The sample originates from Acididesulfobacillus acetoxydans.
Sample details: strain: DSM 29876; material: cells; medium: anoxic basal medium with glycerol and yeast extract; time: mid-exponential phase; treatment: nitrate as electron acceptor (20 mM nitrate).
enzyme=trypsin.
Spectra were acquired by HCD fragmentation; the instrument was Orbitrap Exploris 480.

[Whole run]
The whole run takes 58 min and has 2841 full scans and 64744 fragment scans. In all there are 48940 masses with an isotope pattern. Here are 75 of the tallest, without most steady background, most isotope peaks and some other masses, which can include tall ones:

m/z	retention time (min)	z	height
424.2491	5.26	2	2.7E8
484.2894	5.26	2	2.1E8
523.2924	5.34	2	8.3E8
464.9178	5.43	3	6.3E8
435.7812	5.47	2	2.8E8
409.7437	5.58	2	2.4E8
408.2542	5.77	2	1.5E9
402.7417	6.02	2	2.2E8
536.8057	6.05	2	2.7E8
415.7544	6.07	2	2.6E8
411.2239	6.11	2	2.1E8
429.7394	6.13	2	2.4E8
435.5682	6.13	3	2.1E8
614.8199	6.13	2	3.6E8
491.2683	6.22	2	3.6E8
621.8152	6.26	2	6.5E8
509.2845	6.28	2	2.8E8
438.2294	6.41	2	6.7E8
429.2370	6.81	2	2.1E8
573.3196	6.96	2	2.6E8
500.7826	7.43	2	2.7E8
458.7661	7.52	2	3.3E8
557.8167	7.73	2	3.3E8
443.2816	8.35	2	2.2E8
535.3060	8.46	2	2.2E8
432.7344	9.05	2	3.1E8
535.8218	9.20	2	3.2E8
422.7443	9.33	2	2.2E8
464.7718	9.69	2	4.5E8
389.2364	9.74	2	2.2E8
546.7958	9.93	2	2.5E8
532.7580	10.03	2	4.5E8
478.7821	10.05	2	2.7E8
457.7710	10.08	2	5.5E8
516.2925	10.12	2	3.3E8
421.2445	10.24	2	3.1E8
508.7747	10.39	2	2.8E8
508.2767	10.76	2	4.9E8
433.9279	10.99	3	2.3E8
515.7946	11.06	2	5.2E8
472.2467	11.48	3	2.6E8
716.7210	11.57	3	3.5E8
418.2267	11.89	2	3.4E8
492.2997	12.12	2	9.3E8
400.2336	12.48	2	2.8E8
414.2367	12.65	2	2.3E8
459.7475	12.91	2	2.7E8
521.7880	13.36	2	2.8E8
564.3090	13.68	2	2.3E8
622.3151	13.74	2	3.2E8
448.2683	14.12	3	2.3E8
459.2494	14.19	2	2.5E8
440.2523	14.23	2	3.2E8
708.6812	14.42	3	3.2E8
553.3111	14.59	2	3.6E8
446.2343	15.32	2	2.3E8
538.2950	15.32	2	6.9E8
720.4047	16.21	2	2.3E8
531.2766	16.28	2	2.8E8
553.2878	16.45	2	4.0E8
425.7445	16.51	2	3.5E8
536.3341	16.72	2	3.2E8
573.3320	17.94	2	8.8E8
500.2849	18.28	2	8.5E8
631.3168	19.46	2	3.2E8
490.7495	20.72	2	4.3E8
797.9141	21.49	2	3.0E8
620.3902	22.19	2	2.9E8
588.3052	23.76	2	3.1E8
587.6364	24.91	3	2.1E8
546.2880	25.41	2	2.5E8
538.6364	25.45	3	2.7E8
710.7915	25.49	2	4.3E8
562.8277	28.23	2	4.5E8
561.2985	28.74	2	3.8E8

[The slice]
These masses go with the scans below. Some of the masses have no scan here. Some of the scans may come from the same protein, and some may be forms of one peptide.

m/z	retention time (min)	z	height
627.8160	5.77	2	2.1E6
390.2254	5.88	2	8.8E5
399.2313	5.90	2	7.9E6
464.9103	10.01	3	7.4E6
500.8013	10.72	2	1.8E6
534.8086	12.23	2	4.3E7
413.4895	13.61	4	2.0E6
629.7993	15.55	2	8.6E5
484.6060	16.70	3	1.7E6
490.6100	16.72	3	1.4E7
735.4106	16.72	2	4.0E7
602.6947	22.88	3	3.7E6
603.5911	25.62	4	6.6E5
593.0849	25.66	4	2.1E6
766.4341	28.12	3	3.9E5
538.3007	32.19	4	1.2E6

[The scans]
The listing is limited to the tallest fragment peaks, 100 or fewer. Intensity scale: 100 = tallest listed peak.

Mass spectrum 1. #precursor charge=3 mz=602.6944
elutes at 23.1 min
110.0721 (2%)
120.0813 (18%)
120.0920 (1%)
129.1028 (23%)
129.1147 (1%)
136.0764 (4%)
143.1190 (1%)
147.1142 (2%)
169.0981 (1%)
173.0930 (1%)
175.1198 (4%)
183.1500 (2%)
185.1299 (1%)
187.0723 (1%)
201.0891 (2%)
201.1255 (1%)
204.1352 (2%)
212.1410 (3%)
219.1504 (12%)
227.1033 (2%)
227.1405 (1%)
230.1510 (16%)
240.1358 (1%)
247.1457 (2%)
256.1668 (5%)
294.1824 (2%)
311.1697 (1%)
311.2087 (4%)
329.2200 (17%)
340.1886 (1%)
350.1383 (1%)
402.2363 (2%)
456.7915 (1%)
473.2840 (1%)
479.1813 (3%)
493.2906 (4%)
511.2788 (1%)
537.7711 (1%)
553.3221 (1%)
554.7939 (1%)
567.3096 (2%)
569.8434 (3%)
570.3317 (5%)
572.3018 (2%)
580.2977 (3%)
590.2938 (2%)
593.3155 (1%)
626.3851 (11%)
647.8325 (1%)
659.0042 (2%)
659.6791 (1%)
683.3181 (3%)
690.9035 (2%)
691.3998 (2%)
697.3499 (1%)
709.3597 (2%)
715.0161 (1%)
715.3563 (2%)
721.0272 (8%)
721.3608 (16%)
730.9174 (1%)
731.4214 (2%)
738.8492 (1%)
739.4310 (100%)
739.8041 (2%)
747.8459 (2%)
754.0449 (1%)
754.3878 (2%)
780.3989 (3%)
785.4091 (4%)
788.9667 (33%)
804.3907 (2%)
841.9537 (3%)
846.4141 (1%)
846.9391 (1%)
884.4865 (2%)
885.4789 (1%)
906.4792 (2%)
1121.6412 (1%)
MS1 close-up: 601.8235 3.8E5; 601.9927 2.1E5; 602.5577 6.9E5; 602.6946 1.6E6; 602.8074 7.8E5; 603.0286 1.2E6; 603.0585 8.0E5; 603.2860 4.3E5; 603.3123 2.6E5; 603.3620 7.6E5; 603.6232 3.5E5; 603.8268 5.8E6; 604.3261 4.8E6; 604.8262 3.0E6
Rank 1: TKVPELPERLAVQVAR [99%]
Protein: ATPase associated with various cellular activities AAA 5 (DEACI_0222, A0A8S0X701)
Annotated peaks:
  175.12 y1
  473.28 y4
  456.79 y8^2
  569.84 y10^2
  626.39 y11^2
  690.90 y12^2
  739.43 y13^2
  493.29 y13^3
  788.97 y14^2
  230.15 b2
  329.22 b3
  731.42 b13^2
  1121.64 y10-NH3
  730.92 y13-NH3^2
  212.14 b2-H2O
  311.21 b3-H2O
  185.13 LA internal
  227.10 PE internal
  340.19 PEL internal
  129.11 imm. R
  691.40 y12^2 iso1

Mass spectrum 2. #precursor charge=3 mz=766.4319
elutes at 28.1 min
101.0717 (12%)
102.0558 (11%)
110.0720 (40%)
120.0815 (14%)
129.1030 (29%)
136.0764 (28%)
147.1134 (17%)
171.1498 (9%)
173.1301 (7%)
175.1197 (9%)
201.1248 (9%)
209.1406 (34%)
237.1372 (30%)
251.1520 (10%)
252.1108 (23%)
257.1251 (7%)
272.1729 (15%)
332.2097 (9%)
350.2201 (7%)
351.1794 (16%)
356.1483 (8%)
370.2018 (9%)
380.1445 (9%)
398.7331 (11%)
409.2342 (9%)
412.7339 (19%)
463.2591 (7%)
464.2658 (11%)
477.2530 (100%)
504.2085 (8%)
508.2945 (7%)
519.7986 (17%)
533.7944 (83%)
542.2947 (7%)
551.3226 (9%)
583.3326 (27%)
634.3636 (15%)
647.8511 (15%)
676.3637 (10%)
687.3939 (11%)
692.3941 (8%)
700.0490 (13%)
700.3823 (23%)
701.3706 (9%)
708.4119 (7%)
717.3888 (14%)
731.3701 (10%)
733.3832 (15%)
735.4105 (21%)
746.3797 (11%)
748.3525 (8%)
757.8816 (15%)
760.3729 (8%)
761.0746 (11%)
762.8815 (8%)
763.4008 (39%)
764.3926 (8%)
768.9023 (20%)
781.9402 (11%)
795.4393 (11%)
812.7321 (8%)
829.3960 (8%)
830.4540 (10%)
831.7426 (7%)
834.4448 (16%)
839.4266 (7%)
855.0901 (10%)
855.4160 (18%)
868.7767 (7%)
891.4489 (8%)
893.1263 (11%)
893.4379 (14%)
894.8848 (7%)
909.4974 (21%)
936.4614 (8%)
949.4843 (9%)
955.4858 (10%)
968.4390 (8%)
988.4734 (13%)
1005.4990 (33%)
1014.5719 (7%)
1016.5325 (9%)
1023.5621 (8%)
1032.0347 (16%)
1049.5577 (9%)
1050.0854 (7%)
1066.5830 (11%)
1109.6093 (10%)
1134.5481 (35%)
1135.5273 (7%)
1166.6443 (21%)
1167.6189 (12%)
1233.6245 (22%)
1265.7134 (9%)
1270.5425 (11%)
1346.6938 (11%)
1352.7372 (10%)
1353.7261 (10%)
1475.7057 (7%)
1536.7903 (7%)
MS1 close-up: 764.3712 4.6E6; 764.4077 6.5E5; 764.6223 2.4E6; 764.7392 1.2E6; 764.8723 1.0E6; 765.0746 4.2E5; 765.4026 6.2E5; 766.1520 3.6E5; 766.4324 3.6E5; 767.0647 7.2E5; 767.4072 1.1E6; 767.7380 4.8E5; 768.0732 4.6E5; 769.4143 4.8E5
Rank 1: NHVLGITPISVGSLNSSLVHPR [99%]
Protein: RadC-like JAB domain protein (DEACI_0061, A0A8S0W632)
Annotated peaks:
  175.12 y1
  272.17 y2
  409.23 y3
  508.29 y4
  708.41 y6
  795.44 y7
  909.50 y8
  1109.61 y10
  1166.64 y11
  1265.71 y12
  1352.74 y13
  781.94 y15^2
  252.11 b2
  351.18 b3
  464.27 b4
  634.36 b6
  735.41 b7
  1014.57 b10-H2O
  830.45 b17-NH3^2
  110.07 imm. H
Likely co-fragmented peptide: HVLHTVHELVEGNAPDYQIK [z=3] - y1 147.11, b2 237.14, b3 350.22, y4 551.32, b6 687.39, y6 763.40, y7 834.44, y9 1005.50, b9 1066.58, y10 1134.55, y11 1233.62, y12 1346.69, b14 1536.79

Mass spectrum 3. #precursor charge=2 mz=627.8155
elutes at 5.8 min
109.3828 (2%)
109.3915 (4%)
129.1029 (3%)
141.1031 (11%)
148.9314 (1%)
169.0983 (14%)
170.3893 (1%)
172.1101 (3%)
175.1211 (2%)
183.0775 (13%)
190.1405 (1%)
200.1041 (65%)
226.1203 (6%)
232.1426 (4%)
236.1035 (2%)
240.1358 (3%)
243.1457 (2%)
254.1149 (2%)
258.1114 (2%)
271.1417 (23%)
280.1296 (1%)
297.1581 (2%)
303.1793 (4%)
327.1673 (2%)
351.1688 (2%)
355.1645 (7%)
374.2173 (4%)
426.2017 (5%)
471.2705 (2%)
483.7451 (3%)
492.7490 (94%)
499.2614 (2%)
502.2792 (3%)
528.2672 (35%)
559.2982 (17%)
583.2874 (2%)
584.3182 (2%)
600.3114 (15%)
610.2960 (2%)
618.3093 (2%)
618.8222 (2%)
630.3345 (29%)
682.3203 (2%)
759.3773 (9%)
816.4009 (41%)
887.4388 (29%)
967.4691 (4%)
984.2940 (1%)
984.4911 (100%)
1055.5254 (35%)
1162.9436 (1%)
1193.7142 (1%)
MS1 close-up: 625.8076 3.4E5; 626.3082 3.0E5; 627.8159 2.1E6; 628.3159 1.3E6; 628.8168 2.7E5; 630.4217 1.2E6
Rank 1: AQAPAGEAGQAAGR [99%]
Protein: ATPase associated with various cellular activities AAA 5 (DEACI_0222, A0A8S0X701)
Annotated peaks:
  175.12 y1
  232.14 y2
  303.18 y3
  374.22 y4
  502.28 y5
  559.30 y6
  630.33 y7
  759.38 y8
  816.40 y9
  887.44 y10
  984.49 y11
  492.75 y11^2
  1055.53 y12
  528.27 y12^2
  200.10 b2
  271.14 b3
  967.47 y11-NH3
  483.75 y11-H2O^2
  583.29 y13-H2O^2
  183.08 b2-NH3
  254.11 b3-NH3
  351.17 b4-NH3
  172.11 a2
  243.15 a3
  141.10 AP-CO internal
  169.10 AP internal
  226.12 PAG internal
  240.14 APA internal
  258.11 AGE internal
  297.16 QAP internal
  355.16 PAGE internal
  426.20 PAGEA internal

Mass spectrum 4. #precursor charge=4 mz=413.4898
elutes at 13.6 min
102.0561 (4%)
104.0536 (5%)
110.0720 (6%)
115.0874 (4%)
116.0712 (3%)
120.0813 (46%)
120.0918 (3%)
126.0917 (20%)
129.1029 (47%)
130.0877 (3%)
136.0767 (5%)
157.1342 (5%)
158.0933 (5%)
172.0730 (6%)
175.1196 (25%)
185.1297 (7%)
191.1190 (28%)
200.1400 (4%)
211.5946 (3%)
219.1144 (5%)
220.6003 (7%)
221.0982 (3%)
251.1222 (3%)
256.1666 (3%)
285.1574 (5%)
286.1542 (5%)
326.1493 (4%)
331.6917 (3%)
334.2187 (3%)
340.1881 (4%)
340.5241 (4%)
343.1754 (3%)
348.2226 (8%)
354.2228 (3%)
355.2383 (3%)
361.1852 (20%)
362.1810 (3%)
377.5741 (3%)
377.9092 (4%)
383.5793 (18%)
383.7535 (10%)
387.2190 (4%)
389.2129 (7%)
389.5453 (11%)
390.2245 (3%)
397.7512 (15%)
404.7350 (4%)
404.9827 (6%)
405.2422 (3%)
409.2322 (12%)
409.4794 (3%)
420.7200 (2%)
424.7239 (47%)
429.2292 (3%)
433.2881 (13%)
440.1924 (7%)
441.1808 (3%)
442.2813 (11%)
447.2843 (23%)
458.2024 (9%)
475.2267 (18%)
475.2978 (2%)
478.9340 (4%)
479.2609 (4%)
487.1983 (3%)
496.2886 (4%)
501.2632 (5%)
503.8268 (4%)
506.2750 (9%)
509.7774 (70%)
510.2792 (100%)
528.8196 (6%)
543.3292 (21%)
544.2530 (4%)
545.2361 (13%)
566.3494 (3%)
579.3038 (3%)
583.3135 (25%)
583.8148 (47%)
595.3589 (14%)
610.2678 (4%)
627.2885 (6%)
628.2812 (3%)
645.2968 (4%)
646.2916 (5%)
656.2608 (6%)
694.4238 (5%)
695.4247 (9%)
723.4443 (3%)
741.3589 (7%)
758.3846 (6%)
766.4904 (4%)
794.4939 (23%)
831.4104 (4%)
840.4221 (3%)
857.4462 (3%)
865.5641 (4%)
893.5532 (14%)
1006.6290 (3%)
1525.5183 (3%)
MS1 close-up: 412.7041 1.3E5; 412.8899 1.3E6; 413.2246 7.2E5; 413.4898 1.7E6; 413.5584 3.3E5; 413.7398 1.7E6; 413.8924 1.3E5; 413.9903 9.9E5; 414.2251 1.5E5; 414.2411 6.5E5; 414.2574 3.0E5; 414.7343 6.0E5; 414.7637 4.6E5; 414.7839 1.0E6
Rank 1: AKERPLVVLT[Dehydrated]SNGER [60%] / AKERPLVVLTS[Dehydrated]NGER [25%]
Protein: ATPase associated with various cellular activities AAA 5 (DEACI_0222, A0A8S0X701)
Annotated peaks under the best match:
  175.12 y1
  361.19 y3
  475.23 y4
  645.30 y6
  758.38 y7
  857.45 y8
  429.23 y8^2
  200.14 b2
  695.42 b6
  794.49 b7
  397.75 b7^2
  893.55 b8
  447.28 b8^2
  1006.63 b9
  503.83 b9^2
  158.09 y1-NH3
  286.15 y2-H2O
  343.18 y3-H2O
  458.20 y4-NH3
  544.25 y5-H2O
  545.24 y5-NH3
  627.29 y6-H2O
  741.36 y7-NH3
  840.42 y8-NH3
  420.72 y8-NH3^2
  865.56 a8
  409.23 prec-NH3^4
  496.29 ERPL internal
  102.06 imm. E
  409.48 prec-NH3^4 iso1

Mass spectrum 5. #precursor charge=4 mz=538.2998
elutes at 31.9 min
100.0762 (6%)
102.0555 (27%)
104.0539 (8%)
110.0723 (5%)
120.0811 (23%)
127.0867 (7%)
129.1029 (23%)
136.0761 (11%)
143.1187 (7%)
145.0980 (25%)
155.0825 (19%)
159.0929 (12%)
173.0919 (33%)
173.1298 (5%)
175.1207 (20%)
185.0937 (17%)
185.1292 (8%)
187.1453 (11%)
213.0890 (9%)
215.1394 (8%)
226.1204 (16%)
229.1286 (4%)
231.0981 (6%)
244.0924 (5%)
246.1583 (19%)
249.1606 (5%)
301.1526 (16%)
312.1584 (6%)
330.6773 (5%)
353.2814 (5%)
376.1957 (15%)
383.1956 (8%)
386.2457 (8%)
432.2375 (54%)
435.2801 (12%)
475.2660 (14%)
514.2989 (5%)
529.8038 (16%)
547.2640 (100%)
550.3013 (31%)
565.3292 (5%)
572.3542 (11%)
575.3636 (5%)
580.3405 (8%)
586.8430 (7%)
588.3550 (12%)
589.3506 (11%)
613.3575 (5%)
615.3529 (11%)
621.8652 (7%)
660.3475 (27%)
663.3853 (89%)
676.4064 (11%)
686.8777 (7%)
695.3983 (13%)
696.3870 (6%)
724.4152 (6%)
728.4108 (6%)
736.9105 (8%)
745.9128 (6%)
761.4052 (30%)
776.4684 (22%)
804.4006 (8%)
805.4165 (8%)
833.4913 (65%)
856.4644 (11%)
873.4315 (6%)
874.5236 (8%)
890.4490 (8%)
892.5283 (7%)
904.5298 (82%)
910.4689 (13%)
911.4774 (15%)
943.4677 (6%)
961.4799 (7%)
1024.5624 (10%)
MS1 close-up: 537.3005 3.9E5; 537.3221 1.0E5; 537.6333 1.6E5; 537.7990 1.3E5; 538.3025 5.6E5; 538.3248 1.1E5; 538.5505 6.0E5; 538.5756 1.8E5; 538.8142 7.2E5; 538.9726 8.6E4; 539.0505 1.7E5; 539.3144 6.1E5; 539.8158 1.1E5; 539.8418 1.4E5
Rank 1: ETVALHKIPSIAETLDWAR [99%]
Protein: ATPase associated with various cellular activities AAA 5 (DEACI_0222, A0A8S0X701)
Annotated peaks:
  175.12 y1
  246.16 y2
  432.24 y3
  547.26 y4
  660.35 y5
  330.68 y5^2
  761.41 y6
  890.45 y7
  961.48 y8
  231.10 b2
  892.53 b8
  695.40 b13^2
  745.91 b14^2
  229.13 y2-NH3
  943.47 y8-H2O
  213.09 b2-H2O
  312.16 b3-H2O
  383.20 b4-H2O
  874.52 b8-H2O
  529.80 b10-H2O^2
  586.84 b11-NH3^2
  621.87 b12-H2O^2
  686.88 b13-NH3^2
  736.91 b14-H2O^2
  102.06 a1
  110.07 imm. H
  159.09 imm. W
Likely co-fragmented peptide: ATAGIIDFIR [z=2] - b2 173.09, b4 301.15, y4 550.30, y5 663.39, y6 776.47, y7 833.49, y8 904.53

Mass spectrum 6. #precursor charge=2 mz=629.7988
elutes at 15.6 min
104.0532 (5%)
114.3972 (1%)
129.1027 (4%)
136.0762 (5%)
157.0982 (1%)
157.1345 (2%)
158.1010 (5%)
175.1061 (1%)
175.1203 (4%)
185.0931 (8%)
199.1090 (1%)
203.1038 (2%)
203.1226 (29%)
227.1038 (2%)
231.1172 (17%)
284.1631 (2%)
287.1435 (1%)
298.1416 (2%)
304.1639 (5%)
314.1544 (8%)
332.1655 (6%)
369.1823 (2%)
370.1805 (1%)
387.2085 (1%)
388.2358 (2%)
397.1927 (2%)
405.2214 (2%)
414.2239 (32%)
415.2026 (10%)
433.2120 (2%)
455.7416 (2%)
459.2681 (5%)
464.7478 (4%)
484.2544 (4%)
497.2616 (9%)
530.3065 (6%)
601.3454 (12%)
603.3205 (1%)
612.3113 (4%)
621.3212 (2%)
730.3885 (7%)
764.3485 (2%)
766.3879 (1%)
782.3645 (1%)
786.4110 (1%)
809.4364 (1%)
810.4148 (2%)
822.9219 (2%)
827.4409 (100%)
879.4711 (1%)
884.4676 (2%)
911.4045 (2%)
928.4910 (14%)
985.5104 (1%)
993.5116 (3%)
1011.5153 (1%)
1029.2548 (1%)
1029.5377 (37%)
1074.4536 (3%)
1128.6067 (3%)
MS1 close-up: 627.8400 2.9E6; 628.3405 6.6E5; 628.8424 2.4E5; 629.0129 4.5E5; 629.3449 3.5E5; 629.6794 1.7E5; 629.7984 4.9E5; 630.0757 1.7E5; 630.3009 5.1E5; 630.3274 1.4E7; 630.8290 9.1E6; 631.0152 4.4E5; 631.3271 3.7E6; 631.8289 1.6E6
Rank 1: ALYEW[Oxidation]NYQR [35%] / other [65%]
Protein: ATPase associated with various cellular activities AAA 5 (DEACI_0222, A0A8S0X701), if the peptide is right
Annotated peaks:
  175.12 y1
  782.36 y5
  911.40 y6
  1074.45 y7
  157.13 a2
  136.08 imm. Y

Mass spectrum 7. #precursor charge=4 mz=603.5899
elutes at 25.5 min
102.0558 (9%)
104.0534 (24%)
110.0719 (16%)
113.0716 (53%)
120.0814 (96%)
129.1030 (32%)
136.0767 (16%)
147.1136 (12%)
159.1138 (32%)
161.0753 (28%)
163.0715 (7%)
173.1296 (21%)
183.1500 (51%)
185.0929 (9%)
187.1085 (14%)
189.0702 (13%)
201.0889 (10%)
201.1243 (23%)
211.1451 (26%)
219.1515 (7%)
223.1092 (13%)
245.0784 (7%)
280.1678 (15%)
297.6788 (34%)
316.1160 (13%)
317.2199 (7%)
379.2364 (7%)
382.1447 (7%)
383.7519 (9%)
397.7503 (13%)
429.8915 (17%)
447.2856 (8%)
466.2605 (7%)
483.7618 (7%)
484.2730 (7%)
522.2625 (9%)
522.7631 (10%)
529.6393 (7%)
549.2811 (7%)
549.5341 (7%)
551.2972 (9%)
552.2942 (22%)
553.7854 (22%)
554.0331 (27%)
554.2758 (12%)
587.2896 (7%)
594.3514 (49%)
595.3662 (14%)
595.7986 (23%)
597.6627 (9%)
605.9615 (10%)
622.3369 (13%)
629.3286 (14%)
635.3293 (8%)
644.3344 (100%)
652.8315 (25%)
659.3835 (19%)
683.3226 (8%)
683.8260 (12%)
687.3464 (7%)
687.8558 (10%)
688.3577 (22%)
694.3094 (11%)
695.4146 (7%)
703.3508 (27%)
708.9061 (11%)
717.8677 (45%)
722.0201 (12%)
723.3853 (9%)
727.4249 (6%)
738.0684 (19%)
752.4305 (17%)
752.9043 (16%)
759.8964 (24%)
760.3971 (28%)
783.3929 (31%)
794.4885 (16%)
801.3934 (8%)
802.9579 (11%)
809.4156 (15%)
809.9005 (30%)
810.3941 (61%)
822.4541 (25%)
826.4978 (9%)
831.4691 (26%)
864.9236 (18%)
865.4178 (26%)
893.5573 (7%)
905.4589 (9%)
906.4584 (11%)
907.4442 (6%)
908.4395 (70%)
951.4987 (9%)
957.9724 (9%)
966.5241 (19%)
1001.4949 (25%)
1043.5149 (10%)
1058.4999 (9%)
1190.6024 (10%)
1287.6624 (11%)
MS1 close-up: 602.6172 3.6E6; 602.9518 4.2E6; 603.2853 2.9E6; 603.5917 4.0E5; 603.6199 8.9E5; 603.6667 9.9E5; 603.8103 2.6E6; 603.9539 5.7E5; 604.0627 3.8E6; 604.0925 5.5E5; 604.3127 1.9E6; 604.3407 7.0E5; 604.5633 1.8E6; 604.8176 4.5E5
Rank 1: AKERPLVVLTSNGERELSDGLK [90%]
Protein: ATPase associated with various cellular activities AAA 5 (DEACI_0222, A0A8S0X701)
Annotated peaks:
  147.11 y1
  317.22 y3
  159.11 y3^2
  552.29 y10^2
  652.83 y12^2
  703.35 y13^2
  759.90 y14^2
  809.42 y15^2
  738.07 y20^3
  695.41 b6
  794.49 b7
  397.75 b7^2
  893.56 b8
  447.29 b8^2
  129.10 y1-H2O
  102.06 imm. E
  760.40 y14^2 iso1
Likely co-fragmented peptide: AALESLAFQTR [z=2] - y4 551.30, y5 622.34, y7 822.45, y8 951.50

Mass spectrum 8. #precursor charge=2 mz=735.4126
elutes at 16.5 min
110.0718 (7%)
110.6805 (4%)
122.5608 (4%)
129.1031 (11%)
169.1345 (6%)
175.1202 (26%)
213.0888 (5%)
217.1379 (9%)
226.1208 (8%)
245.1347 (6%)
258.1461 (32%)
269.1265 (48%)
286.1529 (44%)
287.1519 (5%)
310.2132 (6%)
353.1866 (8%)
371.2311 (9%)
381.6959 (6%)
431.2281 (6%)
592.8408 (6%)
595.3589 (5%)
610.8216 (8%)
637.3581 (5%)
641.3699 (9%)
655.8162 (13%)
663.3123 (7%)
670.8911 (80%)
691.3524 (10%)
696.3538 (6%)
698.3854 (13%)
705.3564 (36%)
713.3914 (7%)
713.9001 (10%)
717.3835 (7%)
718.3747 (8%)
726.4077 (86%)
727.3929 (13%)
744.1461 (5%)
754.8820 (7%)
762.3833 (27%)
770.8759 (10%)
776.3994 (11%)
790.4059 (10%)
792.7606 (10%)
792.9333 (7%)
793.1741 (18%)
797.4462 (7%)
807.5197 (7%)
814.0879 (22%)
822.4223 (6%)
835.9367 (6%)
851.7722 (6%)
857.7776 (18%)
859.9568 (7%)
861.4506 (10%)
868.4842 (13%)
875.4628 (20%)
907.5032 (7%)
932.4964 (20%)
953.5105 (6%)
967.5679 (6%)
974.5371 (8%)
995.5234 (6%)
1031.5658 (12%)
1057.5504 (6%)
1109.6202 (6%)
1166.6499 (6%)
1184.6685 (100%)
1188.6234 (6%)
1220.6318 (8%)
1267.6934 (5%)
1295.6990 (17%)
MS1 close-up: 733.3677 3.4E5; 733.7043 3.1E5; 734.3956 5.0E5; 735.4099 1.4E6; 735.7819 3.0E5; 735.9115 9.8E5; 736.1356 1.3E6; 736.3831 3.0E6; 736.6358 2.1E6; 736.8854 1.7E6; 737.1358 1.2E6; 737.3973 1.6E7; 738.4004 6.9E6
Rank 1: ERPLVVLTSNGER [99%]
Protein: ATPase associated with various cellular activities AAA 5 (DEACI_0222, A0A8S0X701)
Annotated peaks:
  175.12 y1
  663.31 y6
  776.40 y7
  875.46 y8
  974.54 y9
  1184.67 y11
  592.84 y11^2
  670.89 y12^2
  286.15 b2
  595.36 b5
  807.52 b7
  1109.62 b10
  1166.65 b11
  1295.70 b12
  269.13 b2-NH3
  726.41 prec-H2O^2
  310.21 PLV internal
Likely co-fragmented peptide: SGIIMPDTAKEKPQEGEVVAVGPGKM[Oxidation]EK [z=4] - b3 258.15, b4 371.23, y7 762.38, y8 861.45, y9 932.50, y10 1031.57

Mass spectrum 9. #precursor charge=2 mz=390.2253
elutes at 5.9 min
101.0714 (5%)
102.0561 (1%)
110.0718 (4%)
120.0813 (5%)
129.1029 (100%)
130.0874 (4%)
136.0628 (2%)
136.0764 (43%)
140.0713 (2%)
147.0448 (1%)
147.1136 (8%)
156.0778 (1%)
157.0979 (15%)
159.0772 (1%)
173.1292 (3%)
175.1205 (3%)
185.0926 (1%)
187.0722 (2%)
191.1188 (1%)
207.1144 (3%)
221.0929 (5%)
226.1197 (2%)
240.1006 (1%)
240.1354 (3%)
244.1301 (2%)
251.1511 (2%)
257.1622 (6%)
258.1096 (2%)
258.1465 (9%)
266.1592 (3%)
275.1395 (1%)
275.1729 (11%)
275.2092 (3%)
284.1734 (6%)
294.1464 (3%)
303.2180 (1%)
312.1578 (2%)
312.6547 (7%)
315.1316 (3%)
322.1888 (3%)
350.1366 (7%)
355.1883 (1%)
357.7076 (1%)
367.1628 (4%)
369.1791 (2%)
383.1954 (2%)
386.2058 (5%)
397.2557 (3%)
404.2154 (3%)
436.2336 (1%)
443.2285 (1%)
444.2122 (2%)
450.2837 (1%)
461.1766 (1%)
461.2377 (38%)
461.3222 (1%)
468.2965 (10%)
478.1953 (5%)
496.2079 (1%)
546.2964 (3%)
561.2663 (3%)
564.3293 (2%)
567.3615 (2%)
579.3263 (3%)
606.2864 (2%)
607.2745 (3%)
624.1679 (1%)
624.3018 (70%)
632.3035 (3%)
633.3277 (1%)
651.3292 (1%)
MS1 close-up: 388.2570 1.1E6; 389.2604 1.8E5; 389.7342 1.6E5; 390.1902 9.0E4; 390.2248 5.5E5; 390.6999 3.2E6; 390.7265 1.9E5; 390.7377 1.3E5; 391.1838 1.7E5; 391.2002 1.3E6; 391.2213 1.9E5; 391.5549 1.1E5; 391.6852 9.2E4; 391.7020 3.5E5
Rank 1: [Glu->pyro-Glu]-ETVALHK [35%] / other [65%]
Protein: ATPase associated with various cellular activities AAA 5 (DEACI_0222, A0A8S0X701), if the peptide is right
Annotated peaks:
  147.11 y1
  284.17 y2
  397.26 y3
  468.30 y4
  567.36 y5
  312.16 b3
  383.20 b4
  129.10 y1-H2O
  130.09 y1-NH3
  450.28 y4-H2O
  294.15 b3-H2O
  185.09 a2
  102.06 imm. E
  110.07 imm. H

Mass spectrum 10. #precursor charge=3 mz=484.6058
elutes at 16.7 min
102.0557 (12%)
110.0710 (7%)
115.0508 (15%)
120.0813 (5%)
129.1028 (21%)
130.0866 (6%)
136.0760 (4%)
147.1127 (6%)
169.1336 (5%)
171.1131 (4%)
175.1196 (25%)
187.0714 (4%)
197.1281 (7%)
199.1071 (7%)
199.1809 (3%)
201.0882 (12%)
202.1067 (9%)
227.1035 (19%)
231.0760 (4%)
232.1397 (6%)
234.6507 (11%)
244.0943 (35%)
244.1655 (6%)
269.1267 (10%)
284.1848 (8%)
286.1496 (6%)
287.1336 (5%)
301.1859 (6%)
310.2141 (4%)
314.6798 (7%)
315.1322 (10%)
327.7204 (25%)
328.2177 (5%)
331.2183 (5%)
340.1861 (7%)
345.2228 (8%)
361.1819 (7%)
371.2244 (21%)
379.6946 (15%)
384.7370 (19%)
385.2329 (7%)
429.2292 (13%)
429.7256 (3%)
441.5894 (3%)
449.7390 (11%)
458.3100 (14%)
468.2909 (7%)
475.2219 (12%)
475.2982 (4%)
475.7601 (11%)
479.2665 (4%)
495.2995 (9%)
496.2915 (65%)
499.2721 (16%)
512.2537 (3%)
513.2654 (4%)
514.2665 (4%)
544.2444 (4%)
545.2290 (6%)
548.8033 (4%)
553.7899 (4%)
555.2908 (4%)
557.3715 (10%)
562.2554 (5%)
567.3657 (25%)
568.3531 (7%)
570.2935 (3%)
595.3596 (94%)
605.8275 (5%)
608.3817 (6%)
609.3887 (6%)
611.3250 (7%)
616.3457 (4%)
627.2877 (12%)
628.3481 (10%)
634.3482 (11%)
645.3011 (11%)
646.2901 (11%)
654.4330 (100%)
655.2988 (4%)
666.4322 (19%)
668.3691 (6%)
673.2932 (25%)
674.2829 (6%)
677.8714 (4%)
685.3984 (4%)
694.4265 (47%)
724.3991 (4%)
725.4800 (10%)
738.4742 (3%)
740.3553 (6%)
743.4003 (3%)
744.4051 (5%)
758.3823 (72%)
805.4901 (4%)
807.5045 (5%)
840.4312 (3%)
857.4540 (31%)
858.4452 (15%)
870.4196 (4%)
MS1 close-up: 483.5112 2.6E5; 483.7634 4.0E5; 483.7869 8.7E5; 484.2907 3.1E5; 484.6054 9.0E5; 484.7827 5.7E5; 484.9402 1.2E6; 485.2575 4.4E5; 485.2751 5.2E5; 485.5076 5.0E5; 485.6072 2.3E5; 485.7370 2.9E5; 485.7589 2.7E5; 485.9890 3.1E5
Compared with scan 8, the neutral mass is about 18.02 Da lighter. Recurring here: that scan's b2, b5, b7 and y1. Shifted by that mass: that scan's y6 to 645.30, y7 to 758.38, y8 to 857.45.
Rank 1: ERPLVVLT[Dehydrated]SNGER [85%] / other [15%]
Protein: ATPase associated with various cellular activities AAA 5 (DEACI_0222, A0A8S0X701)
Annotated peaks:
  175.12 y1
  361.18 y3
  475.22 y4
  562.26 y5
  645.30 y6
  758.38 y7
  379.69 y7^2
  857.45 y8
  429.23 y8^2
  441.59 y12^3
  286.15 b2
  496.29 b4
  595.36 b5
  694.43 b6
  807.50 b7
  287.13 y2-NH3
  544.24 y5-H2O
  545.23 y5-NH3
  627.29 y6-H2O
  740.36 y7-H2O
  840.43 y8-NH3
  269.13 b2-NH3
  479.27 b4-NH3
  102.06 a1
  468.29 a4
  567.37 a5
  666.43 a6
  310.21 PLV internal

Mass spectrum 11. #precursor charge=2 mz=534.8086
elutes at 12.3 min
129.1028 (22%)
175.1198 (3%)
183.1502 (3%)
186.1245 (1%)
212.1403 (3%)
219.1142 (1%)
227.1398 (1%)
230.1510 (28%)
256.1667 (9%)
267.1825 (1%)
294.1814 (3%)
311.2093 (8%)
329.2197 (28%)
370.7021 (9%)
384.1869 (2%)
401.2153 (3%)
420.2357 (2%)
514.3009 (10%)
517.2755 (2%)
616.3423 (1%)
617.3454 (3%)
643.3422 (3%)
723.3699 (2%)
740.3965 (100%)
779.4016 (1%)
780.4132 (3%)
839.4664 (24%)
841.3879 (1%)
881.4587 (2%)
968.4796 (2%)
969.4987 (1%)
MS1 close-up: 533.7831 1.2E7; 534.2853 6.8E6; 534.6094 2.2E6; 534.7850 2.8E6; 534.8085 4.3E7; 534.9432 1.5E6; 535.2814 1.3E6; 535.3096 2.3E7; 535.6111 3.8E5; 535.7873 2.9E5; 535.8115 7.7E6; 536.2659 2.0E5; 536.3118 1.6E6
Against scan 1, this peptide measures about 737.46 Da lighter. The peaks in common include scan 1's b2, b3 and y1. Shifted by that mass, divided by the ion's charge: scan 1's y13^2 to 370.70 (y6^2 here), y14^2 to 420.24 (y7^2 here).
Rank 1: TKVPELPER [99%]
Protein: ATPase associated with various cellular activities AAA 5 (DEACI_0222, A0A8S0X701)
Annotated peaks:
  175.12 y1
  401.22 y3
  514.30 y4
  643.34 y5
  740.40 y6
  370.70 y6^2
  839.47 y7
  420.24 y7^2
  230.15 b2
  329.22 b3
  384.19 y3-NH3
  723.37 y6-NH3
  212.14 b2-H2O
  311.21 b3-H2O

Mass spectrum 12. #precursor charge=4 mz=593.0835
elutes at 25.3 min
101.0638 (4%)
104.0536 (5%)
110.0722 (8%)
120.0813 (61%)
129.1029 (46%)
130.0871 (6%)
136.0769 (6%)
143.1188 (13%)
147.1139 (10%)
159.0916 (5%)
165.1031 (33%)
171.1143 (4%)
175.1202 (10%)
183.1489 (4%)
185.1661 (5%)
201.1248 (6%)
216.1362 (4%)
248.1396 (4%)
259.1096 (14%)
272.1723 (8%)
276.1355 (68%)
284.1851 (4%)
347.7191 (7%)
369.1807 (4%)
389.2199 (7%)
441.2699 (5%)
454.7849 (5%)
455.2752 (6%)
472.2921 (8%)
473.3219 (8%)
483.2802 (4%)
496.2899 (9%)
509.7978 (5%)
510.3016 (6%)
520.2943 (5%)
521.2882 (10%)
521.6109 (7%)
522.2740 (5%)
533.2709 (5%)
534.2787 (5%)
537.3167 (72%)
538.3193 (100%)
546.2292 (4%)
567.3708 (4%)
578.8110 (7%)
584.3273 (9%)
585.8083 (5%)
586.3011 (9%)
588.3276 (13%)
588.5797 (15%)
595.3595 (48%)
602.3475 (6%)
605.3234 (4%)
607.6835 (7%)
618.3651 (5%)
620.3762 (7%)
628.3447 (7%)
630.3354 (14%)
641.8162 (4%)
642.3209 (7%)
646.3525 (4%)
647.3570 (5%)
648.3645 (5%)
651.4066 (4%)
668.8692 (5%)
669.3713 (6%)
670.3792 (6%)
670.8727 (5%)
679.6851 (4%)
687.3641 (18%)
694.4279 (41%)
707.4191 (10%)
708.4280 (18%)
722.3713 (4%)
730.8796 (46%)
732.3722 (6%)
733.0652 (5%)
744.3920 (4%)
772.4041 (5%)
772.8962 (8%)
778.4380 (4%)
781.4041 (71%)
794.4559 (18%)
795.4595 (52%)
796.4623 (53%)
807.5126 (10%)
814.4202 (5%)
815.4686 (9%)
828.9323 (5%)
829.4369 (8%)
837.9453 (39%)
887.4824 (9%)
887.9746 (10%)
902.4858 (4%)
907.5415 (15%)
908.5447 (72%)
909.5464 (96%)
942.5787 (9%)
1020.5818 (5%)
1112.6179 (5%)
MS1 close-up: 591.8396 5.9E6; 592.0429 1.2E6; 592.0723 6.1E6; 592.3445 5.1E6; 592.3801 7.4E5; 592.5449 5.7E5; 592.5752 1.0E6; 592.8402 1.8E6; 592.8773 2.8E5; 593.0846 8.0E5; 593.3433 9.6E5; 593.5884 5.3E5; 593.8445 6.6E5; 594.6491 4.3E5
Rank 1: ERPLVVLTSNGERELSDGLKR with an M+1 precursor [98%]
Protein: ATPase associated with various cellular activities AAA 5 (DEACI_0222, A0A8S0X701)
Annotated peaks:
  175.12 y1
  473.32 y4
  630.34 y11^2
  687.36 y12^2
  730.88 y13^2
  781.40 y14^2
  837.95 y15^2
  887.48 y16^2
  496.29 b4
  595.36 b5
  694.43 b6
  347.72 b6^2
  807.51 b7
  454.78 b8^2
  722.37 y13-NH3^2
  772.40 y14-H2O^2
  772.90 y14-NH3^2
  829.44 y15-NH3^2
  588.33 prec-H2O^4
  588.58 prec-NH3^4

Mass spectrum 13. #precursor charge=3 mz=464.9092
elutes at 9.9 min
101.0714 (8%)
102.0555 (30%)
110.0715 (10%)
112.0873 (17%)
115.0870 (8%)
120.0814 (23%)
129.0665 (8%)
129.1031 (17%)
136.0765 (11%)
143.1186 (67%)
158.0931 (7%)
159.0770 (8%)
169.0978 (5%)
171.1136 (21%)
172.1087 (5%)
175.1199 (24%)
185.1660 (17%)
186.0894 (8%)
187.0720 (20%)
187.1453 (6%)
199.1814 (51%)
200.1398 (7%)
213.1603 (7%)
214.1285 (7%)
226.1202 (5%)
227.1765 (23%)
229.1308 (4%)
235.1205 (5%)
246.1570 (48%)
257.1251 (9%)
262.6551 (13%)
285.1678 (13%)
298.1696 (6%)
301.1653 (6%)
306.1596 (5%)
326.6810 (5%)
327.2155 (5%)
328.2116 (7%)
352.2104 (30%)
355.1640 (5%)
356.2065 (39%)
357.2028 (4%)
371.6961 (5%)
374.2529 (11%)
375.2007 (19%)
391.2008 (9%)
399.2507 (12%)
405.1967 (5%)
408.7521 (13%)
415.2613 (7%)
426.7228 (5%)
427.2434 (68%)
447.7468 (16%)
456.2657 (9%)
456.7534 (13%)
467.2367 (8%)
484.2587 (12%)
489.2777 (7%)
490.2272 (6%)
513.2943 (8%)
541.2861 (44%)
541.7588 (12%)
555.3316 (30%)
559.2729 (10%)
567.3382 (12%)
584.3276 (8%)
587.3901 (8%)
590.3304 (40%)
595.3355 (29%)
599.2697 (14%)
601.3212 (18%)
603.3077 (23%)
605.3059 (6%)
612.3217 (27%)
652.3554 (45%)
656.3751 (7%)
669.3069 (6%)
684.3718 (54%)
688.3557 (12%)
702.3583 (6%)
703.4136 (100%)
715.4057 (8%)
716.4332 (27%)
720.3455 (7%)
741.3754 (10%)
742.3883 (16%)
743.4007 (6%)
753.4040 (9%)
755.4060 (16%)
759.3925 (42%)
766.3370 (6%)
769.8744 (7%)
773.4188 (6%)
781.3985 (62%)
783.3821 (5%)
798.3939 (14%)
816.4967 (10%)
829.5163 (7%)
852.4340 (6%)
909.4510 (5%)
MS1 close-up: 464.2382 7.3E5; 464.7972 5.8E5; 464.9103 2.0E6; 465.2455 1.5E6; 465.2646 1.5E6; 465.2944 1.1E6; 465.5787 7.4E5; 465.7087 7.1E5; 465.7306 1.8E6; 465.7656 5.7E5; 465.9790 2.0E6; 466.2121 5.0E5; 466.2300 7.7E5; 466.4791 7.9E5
Rank 1: unknown

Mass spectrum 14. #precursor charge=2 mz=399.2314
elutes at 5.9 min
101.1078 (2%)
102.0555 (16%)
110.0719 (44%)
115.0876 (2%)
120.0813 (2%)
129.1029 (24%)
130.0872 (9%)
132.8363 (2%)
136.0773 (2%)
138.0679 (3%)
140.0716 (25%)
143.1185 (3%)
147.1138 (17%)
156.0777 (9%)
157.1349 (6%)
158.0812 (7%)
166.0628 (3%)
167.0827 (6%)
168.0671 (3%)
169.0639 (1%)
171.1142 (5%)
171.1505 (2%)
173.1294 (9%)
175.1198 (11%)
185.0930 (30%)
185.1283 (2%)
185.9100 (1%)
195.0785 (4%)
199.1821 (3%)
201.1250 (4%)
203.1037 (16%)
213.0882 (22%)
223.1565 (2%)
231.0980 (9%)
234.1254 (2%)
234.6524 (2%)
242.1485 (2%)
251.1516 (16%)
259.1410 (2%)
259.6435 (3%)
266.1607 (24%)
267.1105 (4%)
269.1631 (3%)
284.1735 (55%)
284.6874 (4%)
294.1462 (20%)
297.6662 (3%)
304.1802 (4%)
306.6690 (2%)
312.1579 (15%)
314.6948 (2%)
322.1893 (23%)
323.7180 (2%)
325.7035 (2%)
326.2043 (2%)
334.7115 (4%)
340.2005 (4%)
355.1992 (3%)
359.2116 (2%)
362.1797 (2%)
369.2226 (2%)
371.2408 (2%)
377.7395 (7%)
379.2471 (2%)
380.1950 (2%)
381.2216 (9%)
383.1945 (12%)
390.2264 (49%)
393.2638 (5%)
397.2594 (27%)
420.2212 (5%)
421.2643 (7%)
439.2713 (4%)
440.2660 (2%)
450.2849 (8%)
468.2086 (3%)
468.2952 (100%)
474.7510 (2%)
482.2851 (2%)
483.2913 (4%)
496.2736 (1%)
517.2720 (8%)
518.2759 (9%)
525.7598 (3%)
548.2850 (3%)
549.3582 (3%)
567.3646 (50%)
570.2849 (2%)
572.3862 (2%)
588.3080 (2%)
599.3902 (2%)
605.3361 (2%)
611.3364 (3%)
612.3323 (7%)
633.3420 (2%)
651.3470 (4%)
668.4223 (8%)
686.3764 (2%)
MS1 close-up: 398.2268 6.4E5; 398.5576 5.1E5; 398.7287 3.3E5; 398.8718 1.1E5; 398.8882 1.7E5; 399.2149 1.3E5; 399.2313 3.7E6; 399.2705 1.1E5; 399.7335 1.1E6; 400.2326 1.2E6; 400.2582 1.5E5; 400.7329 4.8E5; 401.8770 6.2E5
Rank 1: ETVALHK [99%]
Protein: ATPase associated with various cellular activities AAA 5 (DEACI_0222, A0A8S0X701)
Annotated peaks:
  147.11 y1
  284.17 y2
  397.26 y3
  468.30 y4
  234.65 y4^2
  567.36 y5
  668.42 y6
  334.71 y6^2
  231.10 b2
  651.35 b6
  129.10 y1-H2O
  130.09 y1-NH3
  266.16 y2-H2O
  379.25 y3-H2O
  450.28 y4-H2O
  325.70 y6-H2O^2
  213.09 b2-H2O
  312.16 b3-H2O
  383.19 b4-H2O
  496.27 b5-H2O
  633.34 b6-H2O
  102.06 a1
  203.10 a2
  390.23 prec-H2O^2
  143.12 VA-CO internal
  157.13 AL-CO internal
  171.11 VA internal
  173.13 TV-CO internal
  185.13 AL internal
  201.13 TV internal
  223.16 LH-CO internal
  251.15 LH internal
  322.19 ALH internal
  101.11 imm. K
  110.07 imm. H

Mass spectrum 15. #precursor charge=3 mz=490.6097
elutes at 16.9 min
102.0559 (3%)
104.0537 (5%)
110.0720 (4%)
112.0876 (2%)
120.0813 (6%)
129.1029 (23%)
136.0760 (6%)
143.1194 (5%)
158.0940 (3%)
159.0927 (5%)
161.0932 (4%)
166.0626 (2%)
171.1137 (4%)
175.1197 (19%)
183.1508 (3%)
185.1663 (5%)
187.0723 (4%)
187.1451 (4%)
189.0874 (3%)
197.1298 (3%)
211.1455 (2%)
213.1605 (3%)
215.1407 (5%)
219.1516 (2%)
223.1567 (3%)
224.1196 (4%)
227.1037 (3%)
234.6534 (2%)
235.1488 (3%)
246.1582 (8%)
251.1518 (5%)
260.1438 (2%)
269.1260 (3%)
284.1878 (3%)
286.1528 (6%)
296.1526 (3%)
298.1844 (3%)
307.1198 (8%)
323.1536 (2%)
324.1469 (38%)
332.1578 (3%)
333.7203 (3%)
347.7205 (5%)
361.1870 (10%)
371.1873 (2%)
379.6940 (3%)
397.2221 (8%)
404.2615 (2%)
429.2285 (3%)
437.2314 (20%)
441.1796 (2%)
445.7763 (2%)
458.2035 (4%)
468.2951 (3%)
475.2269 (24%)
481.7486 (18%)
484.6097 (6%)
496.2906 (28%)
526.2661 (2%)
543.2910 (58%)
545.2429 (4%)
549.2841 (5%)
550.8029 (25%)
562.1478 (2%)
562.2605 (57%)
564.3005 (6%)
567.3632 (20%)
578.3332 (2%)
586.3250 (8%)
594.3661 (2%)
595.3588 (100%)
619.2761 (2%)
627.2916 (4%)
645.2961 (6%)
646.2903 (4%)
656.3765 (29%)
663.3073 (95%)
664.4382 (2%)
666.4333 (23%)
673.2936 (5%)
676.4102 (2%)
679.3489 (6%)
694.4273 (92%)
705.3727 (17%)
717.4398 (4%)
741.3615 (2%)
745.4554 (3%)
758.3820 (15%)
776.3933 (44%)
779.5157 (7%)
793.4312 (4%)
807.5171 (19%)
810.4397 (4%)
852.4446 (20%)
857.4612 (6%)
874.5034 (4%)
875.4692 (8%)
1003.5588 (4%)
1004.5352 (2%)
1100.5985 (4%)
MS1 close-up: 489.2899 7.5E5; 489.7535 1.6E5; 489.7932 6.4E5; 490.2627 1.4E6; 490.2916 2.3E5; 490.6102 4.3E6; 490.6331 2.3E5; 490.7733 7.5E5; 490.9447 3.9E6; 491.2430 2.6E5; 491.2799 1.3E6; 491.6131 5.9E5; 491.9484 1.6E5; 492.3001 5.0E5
Same neutral mass as scan 8, at another charge and at about the same time. The peaks in common include that scan's b2, b5, b7, y1, y6, y7 and y8.
Rank 1: ERPLVVLTSNGER [98%]
Protein: ATPase associated with various cellular activities AAA 5 (DEACI_0222, A0A8S0X701)
Annotated peaks:
  175.12 y1
  361.19 y3
  475.23 y4
  562.26 y5
  663.31 y6
  332.16 y6^2
  776.39 y7
  875.47 y8
  286.15 b2
  496.29 b4
  595.36 b5
  298.18 b5^2
  694.43 b6
  347.72 b6^2
  807.52 b7
  404.26 b7^2
  158.09 y1-NH3
  458.20 y4-NH3
  645.30 y6-H2O
  646.29 y6-NH3
  323.15 y6-H2O^2
  758.38 y7-H2O
  379.69 y7-H2O^2
  857.46 y8-H2O
  429.23 y8-H2O^2
  269.13 b2-NH3
  578.33 b5-NH3
  676.41 b6-H2O
  445.78 b8-H2O^2
  102.06 a1
  468.30 a4
  567.36 a5
  666.43 a6
  779.52 a7
  484.61 prec-H2O^3
  161.09 TS-CO internal
  183.15 PL-CO internal
  185.17 LV-CO internal
  187.07 GE internal
  187.15 LT-CO internal
  189.09 TS internal
  197.13 LT-H2O internal
  211.15 PL internal
  213.16 LV internal
  215.14 LT internal
  112.09 imm. R-NH3

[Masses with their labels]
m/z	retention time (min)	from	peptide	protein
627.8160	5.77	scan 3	AQAPAGEAGQAAGR	ATPase associated with various cellular activities AAA 5 (A0A8S0X701)
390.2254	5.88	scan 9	[Glu->pyro-Glu]-ETVALHK (only a guess)	ATPase associated with various cellular activities AAA 5 (A0A8S0X701), if the peptide is right
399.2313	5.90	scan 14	ETVALHK	ATPase associated with various cellular activities AAA 5 (A0A8S0X701)
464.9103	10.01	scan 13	unknown	-
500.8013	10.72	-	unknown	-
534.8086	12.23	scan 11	TKVPELPER	ATPase associated with various cellular activities AAA 5 (A0A8S0X701)
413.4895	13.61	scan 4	AKERPLVVLT[Dehydrated]SNGER (site uncertain)	ATPase associated with various cellular activities AAA 5 (A0A8S0X701)
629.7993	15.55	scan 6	ALYEW[Oxidation]NYQR (only a guess)	ATPase associated with various cellular activities AAA 5 (A0A8S0X701), if the peptide is right
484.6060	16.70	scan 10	ERPLVVLT[Dehydrated]SNGER	ATPase associated with various cellular activities AAA 5 (A0A8S0X701)
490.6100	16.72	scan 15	ERPLVVLTSNGER	ATPase associated with various cellular activities AAA 5 (A0A8S0X701)
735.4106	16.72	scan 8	ERPLVVLTSNGER	ATPase associated with various cellular activities AAA 5 (A0A8S0X701)
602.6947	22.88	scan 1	TKVPELPERLAVQVAR	ATPase associated with various cellular activities AAA 5 (A0A8S0X701)
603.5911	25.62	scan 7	AKERPLVVLTSNGERELSDGLK	ATPase associated with various cellular activities AAA 5 (A0A8S0X701)
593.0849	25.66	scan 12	ERPLVVLTSNGERELSDGLKR with an M+1 precursor	ATPase associated with various cellular activities AAA 5 (A0A8S0X701)
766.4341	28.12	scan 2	NHVLGITPISVGSLNSSLVHPR	RadC-like JAB domain protein (A0A8S0W632)
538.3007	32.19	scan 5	ETVALHKIPSIAETLDWAR	ATPase associated with various cellular activities AAA 5 (A0A8S0X701)

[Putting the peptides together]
- Scans 1, 3, 4, 5, 7, 8, 10, 11, 12, 14 and 15: 9 peptides of ATPase associated with various cellular activities AAA 5 (DEACI_0222, A0A8S0X701). These scans cover residues 159-181, 202-217, 224-242 and 301-314 of its 315 residues. Scans 6 and 9 may belong here too.